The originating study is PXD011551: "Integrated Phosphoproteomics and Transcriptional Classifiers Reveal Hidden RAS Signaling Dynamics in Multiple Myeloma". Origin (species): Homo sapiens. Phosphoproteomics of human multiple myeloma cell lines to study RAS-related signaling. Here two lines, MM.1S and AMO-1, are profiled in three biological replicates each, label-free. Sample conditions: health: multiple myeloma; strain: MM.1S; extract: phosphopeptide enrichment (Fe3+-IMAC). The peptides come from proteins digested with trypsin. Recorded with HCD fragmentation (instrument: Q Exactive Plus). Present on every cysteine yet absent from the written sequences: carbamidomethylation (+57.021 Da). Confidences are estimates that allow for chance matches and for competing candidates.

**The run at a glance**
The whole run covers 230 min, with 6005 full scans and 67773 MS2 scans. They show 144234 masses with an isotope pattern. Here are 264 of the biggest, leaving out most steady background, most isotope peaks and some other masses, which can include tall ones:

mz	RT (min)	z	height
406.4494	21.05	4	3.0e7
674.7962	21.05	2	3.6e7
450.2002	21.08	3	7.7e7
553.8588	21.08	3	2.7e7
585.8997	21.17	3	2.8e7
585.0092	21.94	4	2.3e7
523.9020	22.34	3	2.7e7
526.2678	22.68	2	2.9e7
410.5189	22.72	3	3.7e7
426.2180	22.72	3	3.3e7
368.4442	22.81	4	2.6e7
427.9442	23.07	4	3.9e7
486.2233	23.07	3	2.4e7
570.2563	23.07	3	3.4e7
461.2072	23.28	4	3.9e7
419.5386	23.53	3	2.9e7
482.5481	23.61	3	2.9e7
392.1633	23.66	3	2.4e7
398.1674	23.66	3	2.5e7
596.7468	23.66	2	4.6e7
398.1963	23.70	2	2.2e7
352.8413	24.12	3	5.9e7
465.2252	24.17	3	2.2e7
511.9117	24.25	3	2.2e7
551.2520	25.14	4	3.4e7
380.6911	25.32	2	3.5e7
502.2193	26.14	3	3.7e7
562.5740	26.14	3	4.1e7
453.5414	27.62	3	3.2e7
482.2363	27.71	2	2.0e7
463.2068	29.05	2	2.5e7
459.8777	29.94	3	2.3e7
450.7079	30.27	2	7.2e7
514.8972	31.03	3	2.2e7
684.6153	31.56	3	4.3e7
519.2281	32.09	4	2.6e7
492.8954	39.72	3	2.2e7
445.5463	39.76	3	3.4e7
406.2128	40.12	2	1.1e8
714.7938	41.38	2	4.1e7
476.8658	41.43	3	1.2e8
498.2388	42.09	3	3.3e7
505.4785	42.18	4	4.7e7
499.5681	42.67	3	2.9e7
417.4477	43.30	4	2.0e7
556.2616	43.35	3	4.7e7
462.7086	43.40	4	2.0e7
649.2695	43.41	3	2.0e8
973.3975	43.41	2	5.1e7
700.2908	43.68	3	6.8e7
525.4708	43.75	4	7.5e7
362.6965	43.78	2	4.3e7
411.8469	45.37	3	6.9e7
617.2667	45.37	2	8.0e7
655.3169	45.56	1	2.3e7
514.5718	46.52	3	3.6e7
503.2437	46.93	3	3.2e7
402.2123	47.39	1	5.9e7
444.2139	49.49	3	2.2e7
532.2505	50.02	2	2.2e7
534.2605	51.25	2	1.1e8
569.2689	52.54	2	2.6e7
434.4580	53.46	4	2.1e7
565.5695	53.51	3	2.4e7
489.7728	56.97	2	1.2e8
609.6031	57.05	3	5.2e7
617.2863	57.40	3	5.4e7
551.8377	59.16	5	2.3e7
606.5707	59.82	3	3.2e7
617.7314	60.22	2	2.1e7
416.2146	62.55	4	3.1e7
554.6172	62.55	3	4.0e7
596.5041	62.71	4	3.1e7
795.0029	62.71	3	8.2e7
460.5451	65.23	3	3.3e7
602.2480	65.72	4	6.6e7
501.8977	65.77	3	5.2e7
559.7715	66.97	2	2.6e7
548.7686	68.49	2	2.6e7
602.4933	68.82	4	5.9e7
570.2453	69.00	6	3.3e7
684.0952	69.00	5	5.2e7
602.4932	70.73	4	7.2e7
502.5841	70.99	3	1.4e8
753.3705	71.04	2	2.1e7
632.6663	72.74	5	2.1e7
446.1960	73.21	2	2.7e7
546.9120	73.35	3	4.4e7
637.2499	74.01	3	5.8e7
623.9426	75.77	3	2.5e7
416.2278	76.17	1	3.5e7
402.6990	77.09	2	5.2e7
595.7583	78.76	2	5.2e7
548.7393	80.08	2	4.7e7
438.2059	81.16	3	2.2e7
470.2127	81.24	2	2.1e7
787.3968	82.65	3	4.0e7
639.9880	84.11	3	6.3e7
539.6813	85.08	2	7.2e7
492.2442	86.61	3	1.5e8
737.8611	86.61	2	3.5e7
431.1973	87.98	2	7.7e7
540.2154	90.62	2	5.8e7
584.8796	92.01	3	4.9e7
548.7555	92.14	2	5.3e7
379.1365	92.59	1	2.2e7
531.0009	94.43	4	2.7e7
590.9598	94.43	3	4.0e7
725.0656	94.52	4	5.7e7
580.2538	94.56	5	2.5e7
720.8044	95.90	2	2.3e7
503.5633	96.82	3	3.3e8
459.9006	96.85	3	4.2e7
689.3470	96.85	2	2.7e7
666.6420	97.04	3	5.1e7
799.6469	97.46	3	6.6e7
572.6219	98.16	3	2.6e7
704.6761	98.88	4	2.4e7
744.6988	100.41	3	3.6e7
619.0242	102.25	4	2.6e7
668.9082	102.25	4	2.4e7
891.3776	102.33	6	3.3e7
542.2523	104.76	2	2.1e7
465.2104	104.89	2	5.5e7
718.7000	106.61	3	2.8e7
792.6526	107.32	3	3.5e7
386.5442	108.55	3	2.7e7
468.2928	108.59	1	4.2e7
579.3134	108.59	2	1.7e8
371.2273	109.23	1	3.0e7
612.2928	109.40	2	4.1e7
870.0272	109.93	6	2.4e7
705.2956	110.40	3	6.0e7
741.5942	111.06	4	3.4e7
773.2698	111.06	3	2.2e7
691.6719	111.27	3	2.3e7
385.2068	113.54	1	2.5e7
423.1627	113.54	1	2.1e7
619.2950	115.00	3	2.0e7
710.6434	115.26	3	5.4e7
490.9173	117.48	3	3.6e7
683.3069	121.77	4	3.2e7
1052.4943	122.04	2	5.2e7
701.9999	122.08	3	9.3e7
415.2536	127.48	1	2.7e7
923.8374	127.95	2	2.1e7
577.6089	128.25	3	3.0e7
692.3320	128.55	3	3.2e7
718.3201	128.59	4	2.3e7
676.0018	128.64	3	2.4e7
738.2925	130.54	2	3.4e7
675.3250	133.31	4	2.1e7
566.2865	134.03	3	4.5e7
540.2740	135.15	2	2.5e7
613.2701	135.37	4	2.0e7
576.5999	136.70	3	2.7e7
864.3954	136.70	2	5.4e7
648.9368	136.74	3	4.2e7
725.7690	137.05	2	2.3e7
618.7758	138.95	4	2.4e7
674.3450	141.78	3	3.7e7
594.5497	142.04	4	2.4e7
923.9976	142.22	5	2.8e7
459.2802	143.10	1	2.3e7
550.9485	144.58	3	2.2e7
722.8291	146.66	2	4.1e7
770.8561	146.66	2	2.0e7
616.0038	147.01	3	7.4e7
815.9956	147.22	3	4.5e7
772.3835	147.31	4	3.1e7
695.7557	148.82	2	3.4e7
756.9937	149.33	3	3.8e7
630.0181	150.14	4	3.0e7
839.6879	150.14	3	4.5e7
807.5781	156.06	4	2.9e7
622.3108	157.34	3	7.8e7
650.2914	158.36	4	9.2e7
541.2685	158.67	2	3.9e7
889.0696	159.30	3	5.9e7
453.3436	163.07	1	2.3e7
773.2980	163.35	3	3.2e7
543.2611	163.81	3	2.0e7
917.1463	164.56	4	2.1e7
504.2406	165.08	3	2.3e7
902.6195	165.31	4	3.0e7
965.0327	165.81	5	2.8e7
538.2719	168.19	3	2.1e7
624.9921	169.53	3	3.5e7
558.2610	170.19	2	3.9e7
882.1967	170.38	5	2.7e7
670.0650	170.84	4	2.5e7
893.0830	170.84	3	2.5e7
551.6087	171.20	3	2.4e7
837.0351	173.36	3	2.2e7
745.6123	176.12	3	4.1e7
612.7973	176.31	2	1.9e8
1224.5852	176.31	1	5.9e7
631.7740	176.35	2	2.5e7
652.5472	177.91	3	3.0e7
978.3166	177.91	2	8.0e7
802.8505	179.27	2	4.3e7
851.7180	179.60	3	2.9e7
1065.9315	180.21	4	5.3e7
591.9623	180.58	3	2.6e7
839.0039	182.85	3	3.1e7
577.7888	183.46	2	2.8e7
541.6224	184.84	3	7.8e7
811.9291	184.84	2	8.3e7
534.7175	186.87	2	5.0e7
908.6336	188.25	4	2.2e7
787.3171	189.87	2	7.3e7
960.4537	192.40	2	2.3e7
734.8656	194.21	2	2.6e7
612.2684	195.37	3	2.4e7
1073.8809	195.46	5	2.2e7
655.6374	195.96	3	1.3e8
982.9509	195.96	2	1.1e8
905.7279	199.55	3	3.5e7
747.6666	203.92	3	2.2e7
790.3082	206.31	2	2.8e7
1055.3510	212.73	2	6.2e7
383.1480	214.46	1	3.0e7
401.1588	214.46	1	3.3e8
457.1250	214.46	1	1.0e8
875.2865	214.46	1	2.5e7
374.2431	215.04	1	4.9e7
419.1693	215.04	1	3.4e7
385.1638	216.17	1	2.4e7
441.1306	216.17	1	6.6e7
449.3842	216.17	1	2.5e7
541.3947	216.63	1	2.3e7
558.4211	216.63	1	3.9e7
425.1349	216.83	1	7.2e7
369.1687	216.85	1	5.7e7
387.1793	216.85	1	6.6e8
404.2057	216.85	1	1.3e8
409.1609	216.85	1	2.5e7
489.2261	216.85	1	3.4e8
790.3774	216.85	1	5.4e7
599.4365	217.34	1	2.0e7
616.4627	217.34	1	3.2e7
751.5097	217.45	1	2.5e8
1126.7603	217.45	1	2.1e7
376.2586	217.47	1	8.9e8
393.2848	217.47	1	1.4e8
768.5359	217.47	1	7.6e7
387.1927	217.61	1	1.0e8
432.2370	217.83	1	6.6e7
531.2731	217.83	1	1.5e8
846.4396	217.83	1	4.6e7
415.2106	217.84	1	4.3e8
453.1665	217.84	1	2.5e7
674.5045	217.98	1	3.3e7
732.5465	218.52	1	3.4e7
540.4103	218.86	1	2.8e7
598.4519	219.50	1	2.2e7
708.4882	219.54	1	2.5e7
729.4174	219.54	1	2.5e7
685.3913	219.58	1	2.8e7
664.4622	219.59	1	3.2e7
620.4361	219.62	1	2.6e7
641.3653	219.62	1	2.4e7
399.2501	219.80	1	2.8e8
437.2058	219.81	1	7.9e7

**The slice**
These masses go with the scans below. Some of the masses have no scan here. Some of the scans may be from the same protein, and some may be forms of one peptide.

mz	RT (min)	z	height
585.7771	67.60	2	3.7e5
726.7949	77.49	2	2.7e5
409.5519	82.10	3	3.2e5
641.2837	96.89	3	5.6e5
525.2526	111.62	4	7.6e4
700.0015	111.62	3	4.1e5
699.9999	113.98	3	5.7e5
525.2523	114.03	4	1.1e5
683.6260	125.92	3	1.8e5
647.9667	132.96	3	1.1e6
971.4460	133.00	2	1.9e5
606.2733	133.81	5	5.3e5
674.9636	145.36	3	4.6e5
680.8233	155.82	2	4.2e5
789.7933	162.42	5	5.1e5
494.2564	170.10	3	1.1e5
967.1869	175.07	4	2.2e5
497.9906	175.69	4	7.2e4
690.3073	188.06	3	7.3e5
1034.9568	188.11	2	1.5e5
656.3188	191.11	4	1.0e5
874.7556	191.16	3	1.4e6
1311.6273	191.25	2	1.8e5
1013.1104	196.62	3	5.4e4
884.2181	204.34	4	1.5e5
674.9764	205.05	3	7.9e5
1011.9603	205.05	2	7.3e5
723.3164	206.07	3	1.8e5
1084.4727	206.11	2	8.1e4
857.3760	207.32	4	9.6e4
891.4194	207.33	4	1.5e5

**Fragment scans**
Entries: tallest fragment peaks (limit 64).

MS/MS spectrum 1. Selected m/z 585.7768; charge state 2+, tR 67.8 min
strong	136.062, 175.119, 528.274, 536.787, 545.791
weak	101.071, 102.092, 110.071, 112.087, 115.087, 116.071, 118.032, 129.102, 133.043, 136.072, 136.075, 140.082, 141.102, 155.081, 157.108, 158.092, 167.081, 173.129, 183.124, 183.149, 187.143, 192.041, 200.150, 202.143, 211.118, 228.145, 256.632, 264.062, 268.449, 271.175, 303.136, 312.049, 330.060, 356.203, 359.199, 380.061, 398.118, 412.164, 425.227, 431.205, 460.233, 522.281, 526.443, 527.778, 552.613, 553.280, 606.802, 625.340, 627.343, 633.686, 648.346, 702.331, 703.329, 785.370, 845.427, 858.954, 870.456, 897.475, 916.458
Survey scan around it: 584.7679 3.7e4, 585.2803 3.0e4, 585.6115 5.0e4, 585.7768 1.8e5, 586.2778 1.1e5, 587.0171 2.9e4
Proposed peptide: RAQS[Phospho]SLCLR
Chance of being right: 0.95
Alternative assignments: nothing close
What each peak is:
* 101.071 = imm Q
* 112.087 = imm R-NH3
* 133.043 = imm C(cam)
* 157.108 = y1-H2O
* 158.092 = y1-NH3
* 175.119 = y1
* 200.150 = a2
* 211.118 = b2-NH3
* 228.145 = b2
* 256.632 = b5-H3PO4²⁺
* 271.175 = y2-NH3
* 356.203 = b3
* 425.227 = b4-H3PO4
* 431.205 = y3-NH3
* 536.787 = prec-H3PO4²⁺
* 625.340 = b6-H3PO4
* 648.346 = y5
* 785.370 = b7-H3PO4
* 845.427 = y7-H3PO4
* 916.458 = y8-H3PO4

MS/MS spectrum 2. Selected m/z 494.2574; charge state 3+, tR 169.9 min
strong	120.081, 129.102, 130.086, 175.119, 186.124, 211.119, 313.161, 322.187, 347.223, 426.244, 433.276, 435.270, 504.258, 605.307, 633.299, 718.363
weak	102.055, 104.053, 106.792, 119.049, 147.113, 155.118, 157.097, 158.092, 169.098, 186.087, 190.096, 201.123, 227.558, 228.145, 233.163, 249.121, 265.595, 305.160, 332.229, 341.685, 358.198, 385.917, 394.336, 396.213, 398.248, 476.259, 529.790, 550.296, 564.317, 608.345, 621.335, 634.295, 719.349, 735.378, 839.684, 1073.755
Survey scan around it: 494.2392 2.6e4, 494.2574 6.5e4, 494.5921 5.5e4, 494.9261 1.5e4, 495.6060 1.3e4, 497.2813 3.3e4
Proposed peptide: ARFEELNADLFR
Chance of being right: 0.99
Alternative assignments: nothing close
What each peak is:
* 102.055 = imm E
* 120.081 = imm F
* 158.092 = y1-NH3
* 175.119 = y1
* 186.087 = int(NA)
* 211.119 = b2-NH3
* 228.145 = b2
* 305.160 = y2-NH3
* 322.187 = y2
* 347.223 = a3
* 435.270 = y3
* 476.259 = a4
* 504.258 = b4
* 550.296 = y4
* 605.307 = a5
* 621.335 = y5
* 633.299 = b5
* 735.378 = y6

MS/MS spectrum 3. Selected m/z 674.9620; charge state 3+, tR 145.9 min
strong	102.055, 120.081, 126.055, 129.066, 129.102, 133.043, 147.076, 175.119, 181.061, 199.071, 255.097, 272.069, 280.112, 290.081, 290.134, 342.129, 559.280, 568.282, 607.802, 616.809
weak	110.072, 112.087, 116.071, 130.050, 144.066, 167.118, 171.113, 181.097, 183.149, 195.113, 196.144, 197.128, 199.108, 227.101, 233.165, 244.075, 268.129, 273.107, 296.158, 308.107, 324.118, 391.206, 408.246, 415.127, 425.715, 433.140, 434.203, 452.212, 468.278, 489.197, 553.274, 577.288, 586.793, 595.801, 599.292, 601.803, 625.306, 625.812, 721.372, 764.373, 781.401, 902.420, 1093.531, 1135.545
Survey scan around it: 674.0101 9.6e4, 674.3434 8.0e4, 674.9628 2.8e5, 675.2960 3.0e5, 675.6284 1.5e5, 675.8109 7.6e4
Proposed peptide: [Acetyl]-TECFLPPTSS[Phospho]PSEHRR
Chance of being right: 0.90
Alternative assignments: nothing close
What each peak is:
* 102.055 = imm E
* 110.072 = imm H
* 112.087 = imm R-NH3
* 116.071 = a1
* 120.081 = imm F
* 133.043 = imm C(cam)
* 144.066 = b1
* 175.119 = y1
* 255.097 = b2-H2O
* 273.107 = b2
* 296.158 = int(PPT)
* 391.206 = y6²⁺
* 415.127 = b3-H2O
* 425.715 = y7-H3PO4²⁺
* 433.140 = b3
* 468.278 = y3
* 568.282 = y10-H3PO4²⁺
* 616.809 = y11-H3PO4²⁺
* 764.373 = y6-NH3
* 781.401 = y6

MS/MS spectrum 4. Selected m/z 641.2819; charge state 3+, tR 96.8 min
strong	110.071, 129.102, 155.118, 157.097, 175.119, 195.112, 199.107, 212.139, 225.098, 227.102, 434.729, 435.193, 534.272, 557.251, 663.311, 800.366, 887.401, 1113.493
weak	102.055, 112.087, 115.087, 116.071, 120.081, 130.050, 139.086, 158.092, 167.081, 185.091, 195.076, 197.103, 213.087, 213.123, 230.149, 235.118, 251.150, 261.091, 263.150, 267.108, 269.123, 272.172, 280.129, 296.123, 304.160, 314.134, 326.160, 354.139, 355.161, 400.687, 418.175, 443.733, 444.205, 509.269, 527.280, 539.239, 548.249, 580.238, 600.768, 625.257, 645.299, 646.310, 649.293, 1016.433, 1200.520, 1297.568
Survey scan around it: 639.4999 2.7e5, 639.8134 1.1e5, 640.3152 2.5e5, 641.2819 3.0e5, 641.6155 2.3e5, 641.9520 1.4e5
Proposed peptide: KTS[Phospho]IDPSPESHEVMER
Chance of being right: 0.98
Alternative assignments: nothing close
What each peak is:
* 102.055 = imm E
* 110.071 = imm H
* 112.087 = imm R-NH3
* 157.097 = int(PS-CO)
* 158.092 = y1-NH3
* 167.081 = int(PS-H2O)
* 175.119 = y1
* 185.091 = int(PS)
* 197.103 = int(SH-CO)
* 199.107 = int(PE-CO)
* 212.139 = b2-H2O
* 213.087 = int(DP)
* 213.123 = b2-NH3
* 225.098 = int(SH)
* 227.102 = int(PE)
* 230.149 = b2
* 261.091 = int(ME)
* 267.108 = int(HE)
* 296.123 = int(SPE-H2O)
* 304.160 = y2
* 314.134 = int(SPE)
* 354.139 = int(ESH)
* 400.687 = y6²⁺
* 418.175 = y3-NH3
* 435.193 = y7-H2O²⁺
* 444.205 = y7²⁺
* 527.280 = b5-H3PO4
* 534.272 = y4
* 548.249 = y9-H2O²⁺
* 557.251 = y9²⁺
* 580.238 = int(PESHE)
* 600.768 = y10²⁺
* 625.257 = b5
* 645.299 = y5-H2O
* 649.293 = y11²⁺
* 663.311 = y5
* 800.366 = y6
* 887.401 = y7
* 1016.433 = y8
* 1113.493 = y9
* 1200.520 = y10
* 1297.568 = y11

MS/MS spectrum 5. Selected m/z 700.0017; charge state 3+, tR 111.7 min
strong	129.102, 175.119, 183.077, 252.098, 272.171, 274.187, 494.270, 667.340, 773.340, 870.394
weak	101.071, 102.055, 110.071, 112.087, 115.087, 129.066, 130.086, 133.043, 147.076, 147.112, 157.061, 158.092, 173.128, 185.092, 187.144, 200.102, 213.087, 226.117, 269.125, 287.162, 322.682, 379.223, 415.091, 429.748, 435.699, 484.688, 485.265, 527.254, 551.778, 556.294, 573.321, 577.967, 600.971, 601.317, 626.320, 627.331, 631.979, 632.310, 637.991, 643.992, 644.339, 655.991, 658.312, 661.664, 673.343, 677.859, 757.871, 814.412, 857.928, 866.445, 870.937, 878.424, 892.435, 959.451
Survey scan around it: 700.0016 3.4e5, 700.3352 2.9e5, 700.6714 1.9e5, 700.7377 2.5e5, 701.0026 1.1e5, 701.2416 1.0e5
Proposed peptide: AQS[Phospho]SLCLRDETLAGGQRR
Chance of being right: 0.95
Alternative assignments: nothing close
What each peak is:
* 101.071 = imm Q
* 102.055 = imm E
* 112.087 = imm R-NH3
* 133.043 = imm C(cam)
* 158.092 = y1-NH3
* 175.119 = y1
* 183.077 = b2-NH3
* 200.102 = b2
* 269.125 = b3-H3PO4
* 287.162 = y5²⁺
* 322.682 = y6²⁺
* 379.223 = y7²⁺
* 429.748 = y8²⁺
* 485.265 = y9-H2O²⁺
* 494.270 = y9²⁺
* 551.778 = y10²⁺
* 556.294 = y5-NH3
* 573.321 = y5
* 577.967 = y15³⁺
* 627.331 = y6-NH3
* 667.340 = prec-H3PO4³⁺
* 677.859 = y12-NH3²⁺
* 757.871 = y13-NH3²⁺
* 814.412 = y14-NH3²⁺
* 857.928 = y15-NH3²⁺
* 866.445 = y15²⁺

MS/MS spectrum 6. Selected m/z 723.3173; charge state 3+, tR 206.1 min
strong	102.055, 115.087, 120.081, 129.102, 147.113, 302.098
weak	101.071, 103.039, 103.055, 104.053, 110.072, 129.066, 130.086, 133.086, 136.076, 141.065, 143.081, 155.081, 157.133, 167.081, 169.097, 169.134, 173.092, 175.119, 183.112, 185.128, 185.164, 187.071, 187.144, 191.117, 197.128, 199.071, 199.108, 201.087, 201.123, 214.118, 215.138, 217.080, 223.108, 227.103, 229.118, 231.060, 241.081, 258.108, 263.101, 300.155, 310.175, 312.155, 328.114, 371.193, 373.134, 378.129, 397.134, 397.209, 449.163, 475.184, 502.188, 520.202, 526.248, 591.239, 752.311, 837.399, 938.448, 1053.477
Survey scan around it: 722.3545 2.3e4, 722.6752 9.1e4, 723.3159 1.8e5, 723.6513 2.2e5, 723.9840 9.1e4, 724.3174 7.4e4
Proposed peptide: AAFDDAIAELDTLS[Phospho]EESYK
Chance of being right: 0.90
Alternative assignments: AAFDDAIAELDT[Phospho]LSEESYK [0.05]
Too few site-determining ions to place the modification firmly.
What each peak is for the leading candidate:
* 102.055 = imm E
* 115.087 = a2
* 120.081 = imm F
* 129.102 = y1-H2O
* 130.086 = y1-NH3
* 136.076 = imm Y
* 143.081 = b2
* 147.113 = y1
* 199.108 = y3²⁺
* 300.155 = int(DAI)
* 302.098 = int(DDA)
* 310.175 = y2
* 371.193 = int(DAIA)
* 378.129 = int(FDD)
* 397.209 = y3
* 449.163 = int(AFDD)
* 502.188 = b5-H2O
* 520.202 = b5
* 526.248 = y4
* 591.239 = b6
* 837.399 = y7-H3PO4
* 938.448 = y8-H3PO4
* 1053.477 = y9-H3PO4

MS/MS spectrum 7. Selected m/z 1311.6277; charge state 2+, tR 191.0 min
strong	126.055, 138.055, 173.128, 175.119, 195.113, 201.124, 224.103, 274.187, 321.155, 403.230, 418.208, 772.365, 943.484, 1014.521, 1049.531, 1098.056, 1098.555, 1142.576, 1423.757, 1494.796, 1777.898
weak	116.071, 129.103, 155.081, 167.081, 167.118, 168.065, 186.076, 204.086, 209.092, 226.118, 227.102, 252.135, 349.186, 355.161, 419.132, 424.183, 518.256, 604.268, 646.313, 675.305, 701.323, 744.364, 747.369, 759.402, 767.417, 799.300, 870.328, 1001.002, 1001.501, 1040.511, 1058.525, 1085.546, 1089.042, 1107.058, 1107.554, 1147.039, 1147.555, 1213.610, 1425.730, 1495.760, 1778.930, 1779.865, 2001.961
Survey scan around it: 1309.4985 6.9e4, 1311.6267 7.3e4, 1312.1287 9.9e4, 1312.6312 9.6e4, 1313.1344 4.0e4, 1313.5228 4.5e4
Proposed peptide: SLEPPPGS[Phospho]PGEAPLAGAAPSLQDEVR
Chance of being right: 0.99
Alternative assignments: nothing close
What each peak is:
* 155.081 = int(PG)
* 167.118 = int(PP-CO)
* 173.128 = a2
* 175.119 = y1
* 195.113 = int(PP)
* 201.124 = b2
* 209.092 = int(EP-H2O)
* 227.102 = int(EP)
* 252.135 = int(PPG)
* 274.187 = y2
* 349.186 = int(PPPG)
* 355.161 = int(PGEA)
* 403.230 = y3
* 419.132 = int(PPGS[Phospho])
* 518.256 = y4
* 646.313 = y5
* 747.369 = b8-H3PO4
* 759.402 = y6
* 943.484 = y8
* 1001.002 = y21-H3PO4²⁺
* 1001.501 = y21-H3PO4²⁺ iso1
* 1014.521 = y9
* 1049.531 = y22-H3PO4²⁺
* 1085.546 = y10
* 1098.056 = y23-H3PO4²⁺
* 1098.555 = y23-H3PO4²⁺ iso1
* 1142.576 = y11
* 1147.039 = y23²⁺
* 1213.610 = y12
* 1423.757 = y14
* 1494.796 = y15
* 1777.898 = y18
* 2001.961 = y20

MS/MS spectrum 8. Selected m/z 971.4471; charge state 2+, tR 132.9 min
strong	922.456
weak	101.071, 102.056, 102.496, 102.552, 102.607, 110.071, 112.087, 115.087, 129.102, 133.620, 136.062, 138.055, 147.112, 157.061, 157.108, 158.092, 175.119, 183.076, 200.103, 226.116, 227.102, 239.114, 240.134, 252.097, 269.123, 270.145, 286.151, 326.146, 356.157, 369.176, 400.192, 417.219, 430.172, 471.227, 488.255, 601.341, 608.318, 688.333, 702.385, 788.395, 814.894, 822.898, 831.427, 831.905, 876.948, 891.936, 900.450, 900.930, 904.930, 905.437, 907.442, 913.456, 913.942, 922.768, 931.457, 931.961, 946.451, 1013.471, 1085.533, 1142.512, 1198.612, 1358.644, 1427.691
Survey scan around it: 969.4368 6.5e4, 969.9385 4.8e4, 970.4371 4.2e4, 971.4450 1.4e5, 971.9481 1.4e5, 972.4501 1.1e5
Against scan 5, this peptide measures about 156.10 Da lighter. The peaks in common include that scan's b2 and y1. Moved by the same mass, divided by the ion's charge: that scan's y5 to 417.219 (y4 here), y15²⁺ to 788.395 (y14²⁺ here).
Proposed peptide: AQS[Phospho]SLCLRDETLAGGQR
Chance of being right: 0.98
Alternative assignments: nothing close
What each peak is:
* 101.071 = imm Q
* 102.056 = imm E
* 112.087 = imm R-NH3
* 157.108 = y1-H2O
* 158.092 = y1-NH3
* 175.119 = y1
* 183.076 = b2-NH3
* 200.103 = b2
* 269.123 = b3-H3PO4
* 286.151 = y2-NH3
* 356.157 = b4-H3PO4
* 400.192 = y4-NH3
* 417.219 = y4
* 471.227 = y5-NH3
* 488.255 = y5
* 601.341 = y6
* 608.318 = y11²⁺
* 688.333 = y12²⁺
* 702.385 = y7
* 788.395 = y14²⁺
* 822.898 = y15-H3PO4²⁺
* 831.427 = y8
* 922.456 = prec-H3PO4²⁺
* 946.451 = y9
* 1013.471 = b9-H3PO4
* 1085.533 = y10-NH3
* 1142.512 = b10-H3PO4
* 1198.612 = y11-NH3
* 1358.644 = y12-NH3
* 1427.691 = b13-H3PO4

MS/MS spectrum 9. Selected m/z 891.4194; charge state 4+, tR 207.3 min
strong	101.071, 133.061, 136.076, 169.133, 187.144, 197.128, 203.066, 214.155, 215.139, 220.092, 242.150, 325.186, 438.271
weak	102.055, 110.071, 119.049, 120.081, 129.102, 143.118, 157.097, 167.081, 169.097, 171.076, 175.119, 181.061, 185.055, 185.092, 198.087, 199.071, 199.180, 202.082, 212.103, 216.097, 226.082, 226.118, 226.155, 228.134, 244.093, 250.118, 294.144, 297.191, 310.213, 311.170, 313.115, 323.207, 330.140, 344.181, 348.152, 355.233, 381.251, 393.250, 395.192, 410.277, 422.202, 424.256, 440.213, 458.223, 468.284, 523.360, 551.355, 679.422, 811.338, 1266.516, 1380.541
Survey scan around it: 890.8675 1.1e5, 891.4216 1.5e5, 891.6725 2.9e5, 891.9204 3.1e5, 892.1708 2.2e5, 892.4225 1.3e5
Proposed peptide: TLENPVLAS[Phospho]PPKEDEDGASEENYVPVQLLQSN
Chance of being right: 0.55
Alternative assignments: nothing close
What each peak is:
* 101.071 = imm Q
* 102.055 = imm E
* 133.061 = y1
* 136.076 = imm Y
* 187.144 = a2
* 197.128 = b2-H2O
* 198.087 = int(GAS-H2O)
* 202.082 = y2-H2O
* 203.066 = y2-NH3
* 215.139 = b2
* 216.097 = int(GAS)
* 220.092 = y2
* 244.093 = int(DGA)
* 310.213 = int(PVL)
* 311.170 = int(NPV)
* 323.207 = int(PPK)
* 325.186 = int(PVQ)
* 330.140 = y3-H2O
* 344.181 = b3
* 348.152 = y3
* 355.233 = int(QLL)
* 381.251 = int(PVLA)
* 424.256 = int(NPVL)
* 438.271 = int(PVQL)
* 440.213 = b4-H2O
* 458.223 = b4
* 551.355 = int(PVQLL)

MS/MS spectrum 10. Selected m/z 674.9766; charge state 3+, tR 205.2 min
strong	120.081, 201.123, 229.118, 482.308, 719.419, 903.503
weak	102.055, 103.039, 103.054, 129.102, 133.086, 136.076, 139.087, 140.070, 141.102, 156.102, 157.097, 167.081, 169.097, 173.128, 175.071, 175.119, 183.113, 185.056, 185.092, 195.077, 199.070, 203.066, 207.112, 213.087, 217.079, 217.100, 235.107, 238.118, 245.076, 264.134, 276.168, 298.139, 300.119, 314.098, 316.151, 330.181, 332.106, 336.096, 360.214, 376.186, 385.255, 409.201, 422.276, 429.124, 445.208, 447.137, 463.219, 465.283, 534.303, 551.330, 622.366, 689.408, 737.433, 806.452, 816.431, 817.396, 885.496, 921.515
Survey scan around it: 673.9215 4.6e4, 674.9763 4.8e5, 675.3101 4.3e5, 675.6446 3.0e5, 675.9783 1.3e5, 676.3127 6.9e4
Proposed peptide: DLFSLDSEDPSPAS[Phospho]PPLR
Chance of being right: 0.99
Alternative assignments: nothing close
What each peak is:
* 102.055 = imm E
* 120.081 = imm F
* 141.102 = int(PA-CO)
* 157.097 = int(PS-CO)
* 167.081 = int(PS-H2O)
* 169.097 = int(PA)
* 175.071 = int(DS-CO)
* 175.119 = y1
* 185.056 = int(DS-H2O)
* 185.092 = int(PS)
* 201.123 = a2
* 203.066 = int(DS)
* 207.112 = int(FS-CO)
* 213.087 = int(DP)
* 229.118 = b2
* 235.107 = int(FS)
* 245.076 = int(ED)
* 276.168 = y5-H3PO4²⁺
* 300.119 = int(DPS)
* 314.098 = int(DSE-H2O)
* 316.151 = y5-H2O²⁺
* 332.106 = int(DSE)
* 336.096 = int(PAS[Phospho])
* 360.214 = y7-H3PO4²⁺
* 376.186 = b3
* 385.255 = y3
* 409.201 = y7²⁺
* 445.208 = b4-H2O
* 447.137 = int(DSED)
* 463.219 = b4
* 465.283 = y4-NH3
* 482.308 = y4
* 551.330 = y5-H3PO4
* 622.366 = y6-H3PO4
* 719.419 = y7-H3PO4
* 806.452 = y8-H3PO4
* 817.396 = y7
* 903.503 = y9-H3PO4

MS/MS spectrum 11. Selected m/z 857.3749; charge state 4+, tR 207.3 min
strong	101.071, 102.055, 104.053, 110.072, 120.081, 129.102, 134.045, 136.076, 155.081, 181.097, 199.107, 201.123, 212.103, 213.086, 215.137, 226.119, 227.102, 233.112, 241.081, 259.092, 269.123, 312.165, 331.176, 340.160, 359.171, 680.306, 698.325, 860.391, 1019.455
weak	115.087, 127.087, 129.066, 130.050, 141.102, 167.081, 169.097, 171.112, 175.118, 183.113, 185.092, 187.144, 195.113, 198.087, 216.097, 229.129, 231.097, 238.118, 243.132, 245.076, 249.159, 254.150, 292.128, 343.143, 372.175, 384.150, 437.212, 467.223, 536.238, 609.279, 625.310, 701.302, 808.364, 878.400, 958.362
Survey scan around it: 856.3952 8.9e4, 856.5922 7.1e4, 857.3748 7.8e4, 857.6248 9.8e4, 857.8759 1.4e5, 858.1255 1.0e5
Proposed peptide: unassigned

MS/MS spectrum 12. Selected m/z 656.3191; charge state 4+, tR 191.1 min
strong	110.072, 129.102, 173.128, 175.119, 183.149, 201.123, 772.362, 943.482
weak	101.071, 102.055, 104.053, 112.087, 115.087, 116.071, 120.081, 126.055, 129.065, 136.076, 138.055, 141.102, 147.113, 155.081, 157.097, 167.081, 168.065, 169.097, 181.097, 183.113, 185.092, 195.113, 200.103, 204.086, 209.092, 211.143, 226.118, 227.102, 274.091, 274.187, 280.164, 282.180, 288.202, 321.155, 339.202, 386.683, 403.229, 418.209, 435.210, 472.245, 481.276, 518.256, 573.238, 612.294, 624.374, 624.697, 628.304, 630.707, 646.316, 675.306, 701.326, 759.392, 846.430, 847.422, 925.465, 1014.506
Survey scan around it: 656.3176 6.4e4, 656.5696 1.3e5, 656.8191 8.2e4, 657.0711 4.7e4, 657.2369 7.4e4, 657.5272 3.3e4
The same neutral mass as scan 7, in a different charge state and at about the same time. Shared peaks include that scan's b2, y1, y2, y3, y4, y5, y6 and y8.
Proposed peptide: SLEPPPGS[Phospho]PGEAPLAGAAPSLQDEVR
Chance of being right: 0.85
Alternative assignments: nothing close
What each peak is:
* 101.071 = imm Q
* 102.055 = imm E
* 112.087 = imm R-NH3
* 173.128 = a2
* 175.119 = y1
* 183.113 = b2-H2O
* 200.103 = int(AGA)
* 201.123 = b2
* 274.187 = y2
* 282.180 = int(APL)
* 339.202 = int(PLAG)
* 403.229 = y3
* 472.245 = y8²⁺
* 481.276 = int(PLAGAA)
* 518.256 = y4
* 628.304 = y5-H2O
* 646.316 = y5
* 759.392 = y6
* 846.430 = y7
* 925.465 = y8-H2O
* 943.482 = y8

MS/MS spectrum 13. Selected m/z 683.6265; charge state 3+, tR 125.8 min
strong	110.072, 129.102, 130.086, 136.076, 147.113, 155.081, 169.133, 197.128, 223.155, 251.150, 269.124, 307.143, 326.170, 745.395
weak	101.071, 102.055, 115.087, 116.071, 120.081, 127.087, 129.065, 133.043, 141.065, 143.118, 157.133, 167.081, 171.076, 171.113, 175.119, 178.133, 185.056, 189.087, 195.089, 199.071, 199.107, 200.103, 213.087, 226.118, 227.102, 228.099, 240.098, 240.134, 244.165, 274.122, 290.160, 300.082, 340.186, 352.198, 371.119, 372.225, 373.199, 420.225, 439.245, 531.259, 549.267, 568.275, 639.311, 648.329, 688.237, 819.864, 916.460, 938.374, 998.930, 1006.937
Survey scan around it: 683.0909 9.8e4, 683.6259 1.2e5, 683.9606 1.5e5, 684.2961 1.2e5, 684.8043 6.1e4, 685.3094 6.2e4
Proposed peptide: HITSEADS[Phospho]DPGNPVELCK
Chance of being right: 0.98
Alternative assignments: nothing close
What each peak is:
* 102.055 = imm E
* 110.072 = imm H
* 127.087 = int(PG-CO)
* 129.102 = y1-H2O
* 130.086 = y1-NH3
* 133.043 = imm C(cam)
* 147.113 = y1
* 155.081 = int(PG)
* 169.133 = int(PV-CO)
* 171.076 = int(TS-H2O)
* 189.087 = int(TS)
* 197.128 = int(PV)
* 213.087 = int(DP)
* 223.155 = a2
* 251.150 = b2
* 269.124 = int(PGN)
* 274.122 = int(LC)
* 307.143 = y2
* 326.170 = int(PVE)
* 352.198 = b3
* 373.199 = y6²⁺
* 420.225 = y3
* 531.259 = y4-H2O
* 549.267 = y4
* 568.275 = b5
* 639.311 = b6
* 648.329 = y5
* 745.395 = y6
* 916.460 = y8
* 938.374 = b9-H3PO4

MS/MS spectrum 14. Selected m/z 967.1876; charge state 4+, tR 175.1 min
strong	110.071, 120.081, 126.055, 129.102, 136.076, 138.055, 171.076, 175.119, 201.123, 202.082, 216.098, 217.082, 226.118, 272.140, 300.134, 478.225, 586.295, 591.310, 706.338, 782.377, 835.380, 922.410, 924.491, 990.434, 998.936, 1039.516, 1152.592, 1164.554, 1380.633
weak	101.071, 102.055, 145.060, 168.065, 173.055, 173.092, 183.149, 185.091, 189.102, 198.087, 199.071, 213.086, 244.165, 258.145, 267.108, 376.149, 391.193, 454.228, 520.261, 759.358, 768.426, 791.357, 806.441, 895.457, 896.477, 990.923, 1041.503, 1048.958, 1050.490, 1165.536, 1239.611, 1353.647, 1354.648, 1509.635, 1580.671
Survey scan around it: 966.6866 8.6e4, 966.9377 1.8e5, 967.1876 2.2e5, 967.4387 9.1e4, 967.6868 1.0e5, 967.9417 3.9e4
Proposed peptide: SGIGDRPLQDLSNTS[Phospho]FVSNNTAESENKSEDLSSER isolated at M+2
Chance of being right: 0.45
Alternative assignments: SGIGDRPLQDLSNT[Phospho]SFVSNNTAESENKSEDLSSER isolated at M+2 [0.25]; SGIGDRPLQDLS[Phospho]NTSFVSNNTAESENKSEDLSSER isolated at M+2 [0.25]
Too few site-determining ions to place the modification firmly.
What each peak is for the leading candidate:
* 101.071 = imm Q
* 102.055 = imm E
* 120.081 = imm F
* 145.060 = b2
* 173.055 = int(GD)
* 173.092 = int(TA)
* 175.119 = y1
* 198.087 = int(NT-H2O)
* 199.071 = int(ES-H2O)
* 201.123 = int(LS)
* 202.082 = int(SN)
* 216.098 = int(NT)
* 217.082 = int(ES)
* 258.145 = b3
* 391.193 = y3
* 454.228 = int(PLQD)
* 478.225 = y4
* 520.261 = b10²⁺
* 586.295 = b6
* 591.310 = y5
* 706.338 = y6
* 835.380 = y7
* 922.410 = y8
* 924.491 = b9
* 990.434 = y18-NH3²⁺
* 998.936 = y18²⁺
* 1039.516 = b10
* 1152.592 = b11
* 1164.554 = y10
* 1380.633 = y12

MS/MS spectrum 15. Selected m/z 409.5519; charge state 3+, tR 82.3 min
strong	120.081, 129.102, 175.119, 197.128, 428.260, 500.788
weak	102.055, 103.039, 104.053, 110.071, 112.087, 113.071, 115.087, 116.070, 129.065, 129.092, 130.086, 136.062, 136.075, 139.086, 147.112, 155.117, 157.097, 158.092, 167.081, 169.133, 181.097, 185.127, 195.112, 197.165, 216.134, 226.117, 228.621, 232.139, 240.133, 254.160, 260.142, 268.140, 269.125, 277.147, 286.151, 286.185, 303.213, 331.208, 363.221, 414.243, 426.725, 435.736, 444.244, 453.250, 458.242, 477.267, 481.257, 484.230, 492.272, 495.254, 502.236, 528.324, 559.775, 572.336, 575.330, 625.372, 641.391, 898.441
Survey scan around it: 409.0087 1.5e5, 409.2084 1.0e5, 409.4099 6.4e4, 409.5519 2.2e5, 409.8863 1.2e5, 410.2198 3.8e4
Proposed peptide: KLS[Phospho]SRFPVGR
Chance of being right: 0.70
Alternative assignments: KLSS[Phospho]RFPVGR [0.30]
Too few site-determining ions to place the modification firmly.
What each peak is for the leading candidate:
* 112.087 = imm R-NH3
* 120.081 = imm F
* 158.092 = y1-NH3
* 175.119 = y1
* 232.139 = y2
* 331.208 = y3
* 428.260 = y4
* 444.244 = y8-H3PO4²⁺
* 484.230 = y8-H2O²⁺
* 500.788 = y9-H3PO4²⁺
* 575.330 = y5

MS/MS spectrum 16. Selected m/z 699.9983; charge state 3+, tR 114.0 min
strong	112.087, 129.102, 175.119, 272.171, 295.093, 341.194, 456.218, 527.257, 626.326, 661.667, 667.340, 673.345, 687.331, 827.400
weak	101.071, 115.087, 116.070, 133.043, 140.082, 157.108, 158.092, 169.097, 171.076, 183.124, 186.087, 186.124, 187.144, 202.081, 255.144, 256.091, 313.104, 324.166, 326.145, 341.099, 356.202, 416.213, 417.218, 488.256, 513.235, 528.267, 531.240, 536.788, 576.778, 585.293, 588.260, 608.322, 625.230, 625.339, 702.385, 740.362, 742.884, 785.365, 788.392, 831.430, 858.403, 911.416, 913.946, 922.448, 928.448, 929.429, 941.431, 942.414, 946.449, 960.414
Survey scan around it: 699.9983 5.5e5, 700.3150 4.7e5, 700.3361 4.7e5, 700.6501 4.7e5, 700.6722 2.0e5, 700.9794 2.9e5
Against scan 8, this peptide measures about 156.09 Da heavier. Shared peaks include that scan's y1, y4, y5, y7, y8, y9, y11²⁺ and y14²⁺. Moved by the same mass: that scan's b2 to 356.202 (b3 here).
Proposed peptide: RAQS[Phospho]SLCLRDETLAGGQR
Chance of being right: 0.90
Alternative assignments: RAQSS[Phospho]LCLRDETLAGGQR [0.05]
Too few site-determining ions to place the modification firmly.
What each peak is for the leading candidate:
* 101.071 = imm Q
* 112.087 = imm R-NH3
* 133.043 = imm C(cam)
* 157.108 = y1-H2O
* 158.092 = y1-NH3
* 175.119 = y1
* 186.087 = int(AGG)
* 356.202 = b3
* 416.213 = y8²⁺
* 417.218 = y4
* 488.256 = y5
* 576.778 = b9²⁺
* 585.293 = b10-H3PO4²⁺
* 608.322 = y11²⁺
* 625.339 = b6-H3PO4
* 667.340 = prec-H3PO4³⁺
* 702.385 = y7
* 785.365 = b7-H3PO4
* 788.392 = y14²⁺
* 831.430 = y8
* 922.448 = y17-H3PO4²⁺
* 928.448 = y9-H2O
* 929.429 = y9-NH3
* 946.449 = y9

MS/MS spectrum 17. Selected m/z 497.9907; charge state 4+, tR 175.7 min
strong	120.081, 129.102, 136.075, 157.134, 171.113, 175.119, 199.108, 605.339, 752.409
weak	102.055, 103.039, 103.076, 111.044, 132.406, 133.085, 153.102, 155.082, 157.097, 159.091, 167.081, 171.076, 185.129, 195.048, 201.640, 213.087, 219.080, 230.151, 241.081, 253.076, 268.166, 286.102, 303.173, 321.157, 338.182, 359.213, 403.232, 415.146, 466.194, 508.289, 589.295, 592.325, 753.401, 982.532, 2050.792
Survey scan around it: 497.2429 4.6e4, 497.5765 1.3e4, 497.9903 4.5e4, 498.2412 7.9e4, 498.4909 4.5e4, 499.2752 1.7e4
Proposed peptide: TPSSEEIS[Phospho]PTKFPGLYR
Chance of being right: 0.60
Alternative assignments: TPS[Phospho]SEEISPTKFPGLYR [0.15]; TPSS[Phospho]EEISPTKFPGLYR [0.10]
Too few site-determining ions to place the modification firmly.
What each peak is for the leading candidate:
* 102.055 = imm E
* 120.081 = imm F
* 136.075 = imm Y
* 155.082 = int(PG)
* 171.113 = a2
* 175.119 = y1
* 199.108 = b2
* 230.151 = int(TK)
* 268.166 = int(PGL)
* 303.173 = y5²⁺
* 321.157 = y2-NH3
* 338.182 = y2
* 508.289 = y4
* 605.339 = y5
* 752.409 = y6

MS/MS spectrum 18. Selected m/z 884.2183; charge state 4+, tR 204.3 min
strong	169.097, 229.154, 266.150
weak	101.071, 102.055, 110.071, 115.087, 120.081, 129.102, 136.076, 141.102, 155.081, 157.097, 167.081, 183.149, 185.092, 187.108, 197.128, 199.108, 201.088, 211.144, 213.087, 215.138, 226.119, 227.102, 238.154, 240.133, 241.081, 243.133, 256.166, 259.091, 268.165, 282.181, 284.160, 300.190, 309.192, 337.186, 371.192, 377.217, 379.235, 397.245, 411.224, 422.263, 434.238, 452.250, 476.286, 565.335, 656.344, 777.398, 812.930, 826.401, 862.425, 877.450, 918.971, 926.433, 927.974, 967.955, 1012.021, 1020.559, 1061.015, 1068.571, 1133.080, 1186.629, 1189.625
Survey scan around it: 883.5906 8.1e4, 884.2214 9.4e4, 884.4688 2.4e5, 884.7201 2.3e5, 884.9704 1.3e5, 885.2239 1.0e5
Proposed peptide: LEQLDHRKPS[Phospho]PAQAAETPALELPLPSVPAPAPL
Chance of being right: 0.98
Alternative assignments: nothing close
What each peak is:
* 101.071 = imm Q
* 102.055 = imm E
* 110.071 = imm H
* 141.102 = int(PA-CO)
* 157.097 = int(PS-CO)
* 167.081 = int(PS-H2O)
* 169.097 = int(PA)
* 185.092 = int(PS)
* 187.108 = int(SV)
* 197.128 = int(VP)
* 199.108 = int(TP)
* 201.088 = int(AE)
* 211.144 = y2-H2O
* 215.138 = a2
* 229.154 = y2
* 240.133 = int(APA)
* 243.133 = b2
* 266.150 = int(PAP)
* 268.165 = int(VPA)
* 282.181 = y3-H2O
* 284.160 = int(PSV)
* 300.190 = y3
* 337.186 = int(PAPA)
* 371.192 = b3
* 379.235 = y4-H2O
* 397.245 = y4
* 411.224 = int(PALE)
* 422.263 = int(HRK)
* 434.238 = int(PAPAP)
* 452.250 = int(PSVPA)
* 565.335 = y6
* 812.930 = b15-H3PO4²⁺
* 826.401 = b14²⁺
* 877.450 = b16-H3PO4²⁺
* 926.433 = b16²⁺
* 927.974 = b17-H3PO4²⁺
* 967.955 = b17-H2O²⁺
* 1012.021 = b19-H3PO4²⁺
* 1020.559 = b8
* 1061.015 = b19²⁺
* 1068.571 = b20-H3PO4²⁺
* 1133.080 = b21-H3PO4²⁺
* 1186.629 = b10-H3PO4
* 1189.625 = b22-H3PO4²⁺

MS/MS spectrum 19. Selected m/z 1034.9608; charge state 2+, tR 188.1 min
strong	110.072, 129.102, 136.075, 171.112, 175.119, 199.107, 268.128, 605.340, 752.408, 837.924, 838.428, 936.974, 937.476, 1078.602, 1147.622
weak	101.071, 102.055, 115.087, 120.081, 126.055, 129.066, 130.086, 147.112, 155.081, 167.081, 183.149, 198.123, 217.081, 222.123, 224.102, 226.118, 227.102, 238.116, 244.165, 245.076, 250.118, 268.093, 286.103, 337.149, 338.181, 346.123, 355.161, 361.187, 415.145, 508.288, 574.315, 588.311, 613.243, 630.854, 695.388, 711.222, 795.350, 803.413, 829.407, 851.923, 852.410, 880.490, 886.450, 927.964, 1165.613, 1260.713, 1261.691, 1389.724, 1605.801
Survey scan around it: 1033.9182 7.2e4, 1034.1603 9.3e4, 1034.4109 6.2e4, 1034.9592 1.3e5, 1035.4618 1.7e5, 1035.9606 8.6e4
Proposed peptide: TPS[Phospho]SEEIS[Phospho]PTKFPGLYR
Chance of being right: 0.98
Alternative assignments: nothing close
What each peak is:
* 102.055 = imm E
* 120.081 = imm F
* 136.075 = imm Y
* 155.081 = int(PG)
* 171.112 = a2
* 175.119 = y1
* 199.107 = b2
* 217.081 = int(SE)
* 268.128 = b3-H3PO4
* 338.181 = y2
* 346.123 = int(SEE)
* 355.161 = b4-H3PO4
* 508.288 = y4
* 574.315 = y10-H3PO4²⁺
* 588.311 = y5-NH3
* 605.340 = y5
* 613.243 = b6-H3PO4
* 630.854 = y11-H3PO4²⁺
* 711.222 = b6
* 752.408 = y6
* 803.413 = y14-H3PO4²⁺
* 852.410 = y14²⁺
* 1078.602 = y9
* 1147.622 = y10-H3PO4
* 1260.713 = y11-H3PO4

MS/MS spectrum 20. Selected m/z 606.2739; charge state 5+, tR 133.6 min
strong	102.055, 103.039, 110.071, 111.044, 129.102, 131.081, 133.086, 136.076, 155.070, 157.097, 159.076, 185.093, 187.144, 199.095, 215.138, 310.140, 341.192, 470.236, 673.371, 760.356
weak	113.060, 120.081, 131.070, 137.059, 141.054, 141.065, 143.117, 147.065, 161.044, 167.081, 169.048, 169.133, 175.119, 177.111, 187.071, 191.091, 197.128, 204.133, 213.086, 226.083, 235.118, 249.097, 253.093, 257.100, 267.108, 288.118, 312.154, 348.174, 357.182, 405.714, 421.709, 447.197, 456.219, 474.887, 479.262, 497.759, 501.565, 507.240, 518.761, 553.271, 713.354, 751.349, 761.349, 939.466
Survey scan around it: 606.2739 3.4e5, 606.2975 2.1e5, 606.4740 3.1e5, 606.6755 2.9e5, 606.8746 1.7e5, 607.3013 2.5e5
Proposed peptide: TGEPS[Phospho]PPHDILHEPPDVVSDDEKDHGK
Chance of being right: 0.50
Alternative assignments: TGEPSPPHDILHEPPDVVS[Phospho]DDEKDHGK [0.40]
Too few site-determining ions to place the modification firmly.
What each peak is for the leading candidate:
* 102.055 = imm E
* 110.071 = imm H
* 129.102 = y1-H2O
* 131.081 = a2
* 141.065 = b2-H2O
* 159.076 = b2
* 204.133 = y2
* 288.118 = b3
* 310.140 = int(PPD)
* 312.154 = int(PDV)
* 341.192 = y3
* 348.174 = y6-H2O²⁺
* 357.182 = y6²⁺
* 447.197 = int(PPHD)
* 456.219 = y4
* 479.262 = int(HDIL)
* 507.240 = b10-H3PO4²⁺
* 713.354 = y6
* 760.356 = y14-H2O²⁺
* 761.349 = y20³⁺

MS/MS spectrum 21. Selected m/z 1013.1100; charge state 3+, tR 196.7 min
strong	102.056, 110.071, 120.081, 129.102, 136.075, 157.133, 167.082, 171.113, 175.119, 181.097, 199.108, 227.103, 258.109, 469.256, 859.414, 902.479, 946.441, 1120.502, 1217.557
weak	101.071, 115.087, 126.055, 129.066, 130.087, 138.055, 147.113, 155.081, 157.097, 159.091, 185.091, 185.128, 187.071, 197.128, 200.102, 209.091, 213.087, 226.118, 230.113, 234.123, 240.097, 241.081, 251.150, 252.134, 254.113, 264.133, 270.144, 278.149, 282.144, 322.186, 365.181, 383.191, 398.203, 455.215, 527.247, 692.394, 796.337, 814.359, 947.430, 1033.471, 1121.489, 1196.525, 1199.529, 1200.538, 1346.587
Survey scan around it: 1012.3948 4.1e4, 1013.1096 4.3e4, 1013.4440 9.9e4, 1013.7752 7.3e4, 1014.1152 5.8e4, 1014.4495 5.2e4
Proposed peptide: AIGSGESET[Phospho]PPSTPTAQEPSSSGGFEFFR
Chance of being right: 0.30
Alternative assignments: AIGS[Phospho]GESETPPSTPTAQEPSSSGGFEFFR [0.15]; AIGSGES[Phospho]ETPPSTPTAQEPSSSGGFEFFR [0.15]; AIGSGESETPPST[Phospho]PTAQEPSSSGGFEFFR [0.15]
Too few site-determining ions to place the modification firmly.
What each peak is for the leading candidate:
* 101.071 = imm Q
* 102.056 = imm E
* 120.081 = imm F
* 157.133 = a2
* 175.119 = y1
* 185.128 = b2
* 252.134 = int(PTA-H2O)
* 264.133 = int(PPS-H2O)
* 270.144 = int(PTA)
* 282.144 = int(PPS)
* 322.186 = y2
* 383.191 = int(PPST)
* 398.203 = int(PTAQ)
* 469.256 = y3
* 527.247 = int(PTAQE)
* 814.359 = b9-H3PO4
* 859.414 = y7
* 946.441 = y8
* 1033.471 = y9
* 1120.502 = y10
* 1200.538 = y11-NH3
* 1217.557 = y11
* 1346.587 = y12

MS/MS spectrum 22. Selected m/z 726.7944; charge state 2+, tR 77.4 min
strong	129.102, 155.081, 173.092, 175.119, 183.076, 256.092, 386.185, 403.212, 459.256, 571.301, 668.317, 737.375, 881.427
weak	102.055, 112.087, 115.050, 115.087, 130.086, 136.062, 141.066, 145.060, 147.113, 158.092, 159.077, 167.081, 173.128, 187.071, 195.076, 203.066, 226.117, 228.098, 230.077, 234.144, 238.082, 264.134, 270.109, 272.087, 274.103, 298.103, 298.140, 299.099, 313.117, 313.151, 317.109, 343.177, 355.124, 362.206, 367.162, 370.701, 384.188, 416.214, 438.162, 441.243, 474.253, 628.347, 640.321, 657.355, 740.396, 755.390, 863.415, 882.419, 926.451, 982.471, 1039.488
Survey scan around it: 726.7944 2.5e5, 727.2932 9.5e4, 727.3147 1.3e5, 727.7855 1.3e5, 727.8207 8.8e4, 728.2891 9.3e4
Proposed peptide: EADGTGSPS[Phospho]PAPMR
Chance of being right: 0.60
Alternative assignments: EADGTGS[Phospho]PSPAPMR [0.40]
Too few site-determining ions to place the modification firmly.
What each peak is for the leading candidate:
* 102.055 = a1
* 112.087 = imm R-NH3
* 141.066 = int(GT-H2O)
* 145.060 = int(GS)
* 158.092 = y1-NH3
* 159.077 = int(GT)
* 173.092 = a2
* 175.119 = y1
* 183.076 = b2-H2O
* 187.071 = int(AD)
* 256.092 = int(DGT-H2O)
* 274.103 = int(DGT)
* 298.103 = b3-H2O
* 355.124 = b4-H2O
* 386.185 = y3-NH3
* 403.212 = y3
* 474.253 = y4
* 571.301 = y5
* 640.321 = y6-H3PO4
* 737.375 = y7-H3PO4
* 881.427 = y9-H3PO4
* 982.471 = y10-H3PO4
* 1039.488 = y11-H3PO4

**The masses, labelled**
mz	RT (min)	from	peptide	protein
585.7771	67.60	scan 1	RAQS[Phospho]SLCLR	CCDC88B
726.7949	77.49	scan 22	EADGTGSPS[Phospho]PAPMR (site uncertain)	CCDC88B
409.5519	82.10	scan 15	KLS[Phospho]SRFPVGR (site uncertain)	CCDC88B
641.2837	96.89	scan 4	KTS[Phospho]IDPSPESHEVMER	SGO2
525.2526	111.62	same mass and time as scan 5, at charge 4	AQS[Phospho]SLCLRDETLAGGQRR	CCDC88B
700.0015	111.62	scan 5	AQS[Phospho]SLCLRDETLAGGQRR	CCDC88B
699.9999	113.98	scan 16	RAQS[Phospho]SLCLRDETLAGGQR (site uncertain)	CCDC88B
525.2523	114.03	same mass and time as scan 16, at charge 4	RAQS[Phospho]SLCLRDETLAGGQR (site uncertain)	CCDC88B
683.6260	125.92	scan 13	HITSEADS[Phospho]DPGNPVELCK	SGO2
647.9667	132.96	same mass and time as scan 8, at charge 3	AQS[Phospho]SLCLRDETLAGGQR	CCDC88B
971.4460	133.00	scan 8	AQS[Phospho]SLCLRDETLAGGQR	CCDC88B
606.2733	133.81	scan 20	TGEPS[Phospho]PPHDILHEPPDVVSDDEKDHGK (site uncertain)	RALBP1
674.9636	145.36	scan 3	[Acetyl]-TECFLPPTSS[Phospho]PSEHRR	RALBP1
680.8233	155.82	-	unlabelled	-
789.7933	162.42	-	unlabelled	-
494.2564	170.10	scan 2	ARFEELNADLFR	HSPA8 (or a close relative)
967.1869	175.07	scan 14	SGIGDRPLQDLSNTS[Phospho]FVSNNTAESENKSEDLSSER isolated at M+2 (site uncertain)	SGO2
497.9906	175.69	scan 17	TPSSEEIS[Phospho]PTKFPGLYR (site uncertain)	RALBP1
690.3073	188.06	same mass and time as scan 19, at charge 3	TPS[Phospho]SEEIS[Phospho]PTKFPGLYR	RALBP1
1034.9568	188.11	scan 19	TPS[Phospho]SEEIS[Phospho]PTKFPGLYR	RALBP1
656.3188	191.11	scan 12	SLEPPPGS[Phospho]PGEAPLAGAAPSLQDEVR	CCDC88B
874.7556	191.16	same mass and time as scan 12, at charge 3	SLEPPPGS[Phospho]PGEAPLAGAAPSLQDEVR	CCDC88B
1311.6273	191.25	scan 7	SLEPPPGS[Phospho]PGEAPLAGAAPSLQDEVR	CCDC88B
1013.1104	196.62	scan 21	AIGSGESET[Phospho]PPSTPTAQEPSSSGGFEFFR (only a guess)	RIC1, if the peptide is right
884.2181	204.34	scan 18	LEQLDHRKPS[Phospho]PAQAAETPALELPLPSVPAPAPL	NELFB
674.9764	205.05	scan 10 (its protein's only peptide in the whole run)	DLFSLDSEDPSPAS[Phospho]PPLR	PAGR1 (rests on one peptide)
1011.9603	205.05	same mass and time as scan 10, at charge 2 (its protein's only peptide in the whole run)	DLFSLDSEDPSPAS[Phospho]PPLR	PAGR1 (rests on one peptide)
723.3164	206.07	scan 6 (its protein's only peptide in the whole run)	AAFDDAIAELDTLS[Phospho]EESYK (site uncertain)	YWHAE (rests on one peptide)
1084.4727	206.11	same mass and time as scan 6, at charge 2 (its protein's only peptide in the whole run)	AAFDDAIAELDTLS[Phospho]EESYK (site uncertain)	YWHAE (rests on one peptide)
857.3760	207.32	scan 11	unlabelled	-
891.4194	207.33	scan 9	TLENPVLAS[Phospho]PPKEDEDGASEENYVPVQLLQSN (uncertain)	TRPV2, if the peptide is right

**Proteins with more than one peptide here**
- Scans 1, 5, 7, 8, 12, 15, 16 and 22: 7 peptides of Coiled-coil domain-containing protein 88B (CCDC88B, A6NC98). These scans cover residues 429-454 and 1362-1404 of its 1476 residues.
- Scans 3, 17, 19 and 20: 3 peptides of RalA-binding protein 1 (RALBP1, Q15311). These scans cover residues 2-17 and 27-70 of its 655 residues.
- Scans 4, 13 and 14: 3 peptides of Shugoshin 2 (SGO2, Q562F6). These scans cover residues 1025-1042, 1083-1098 and 1208-1242 of its 1265 residues.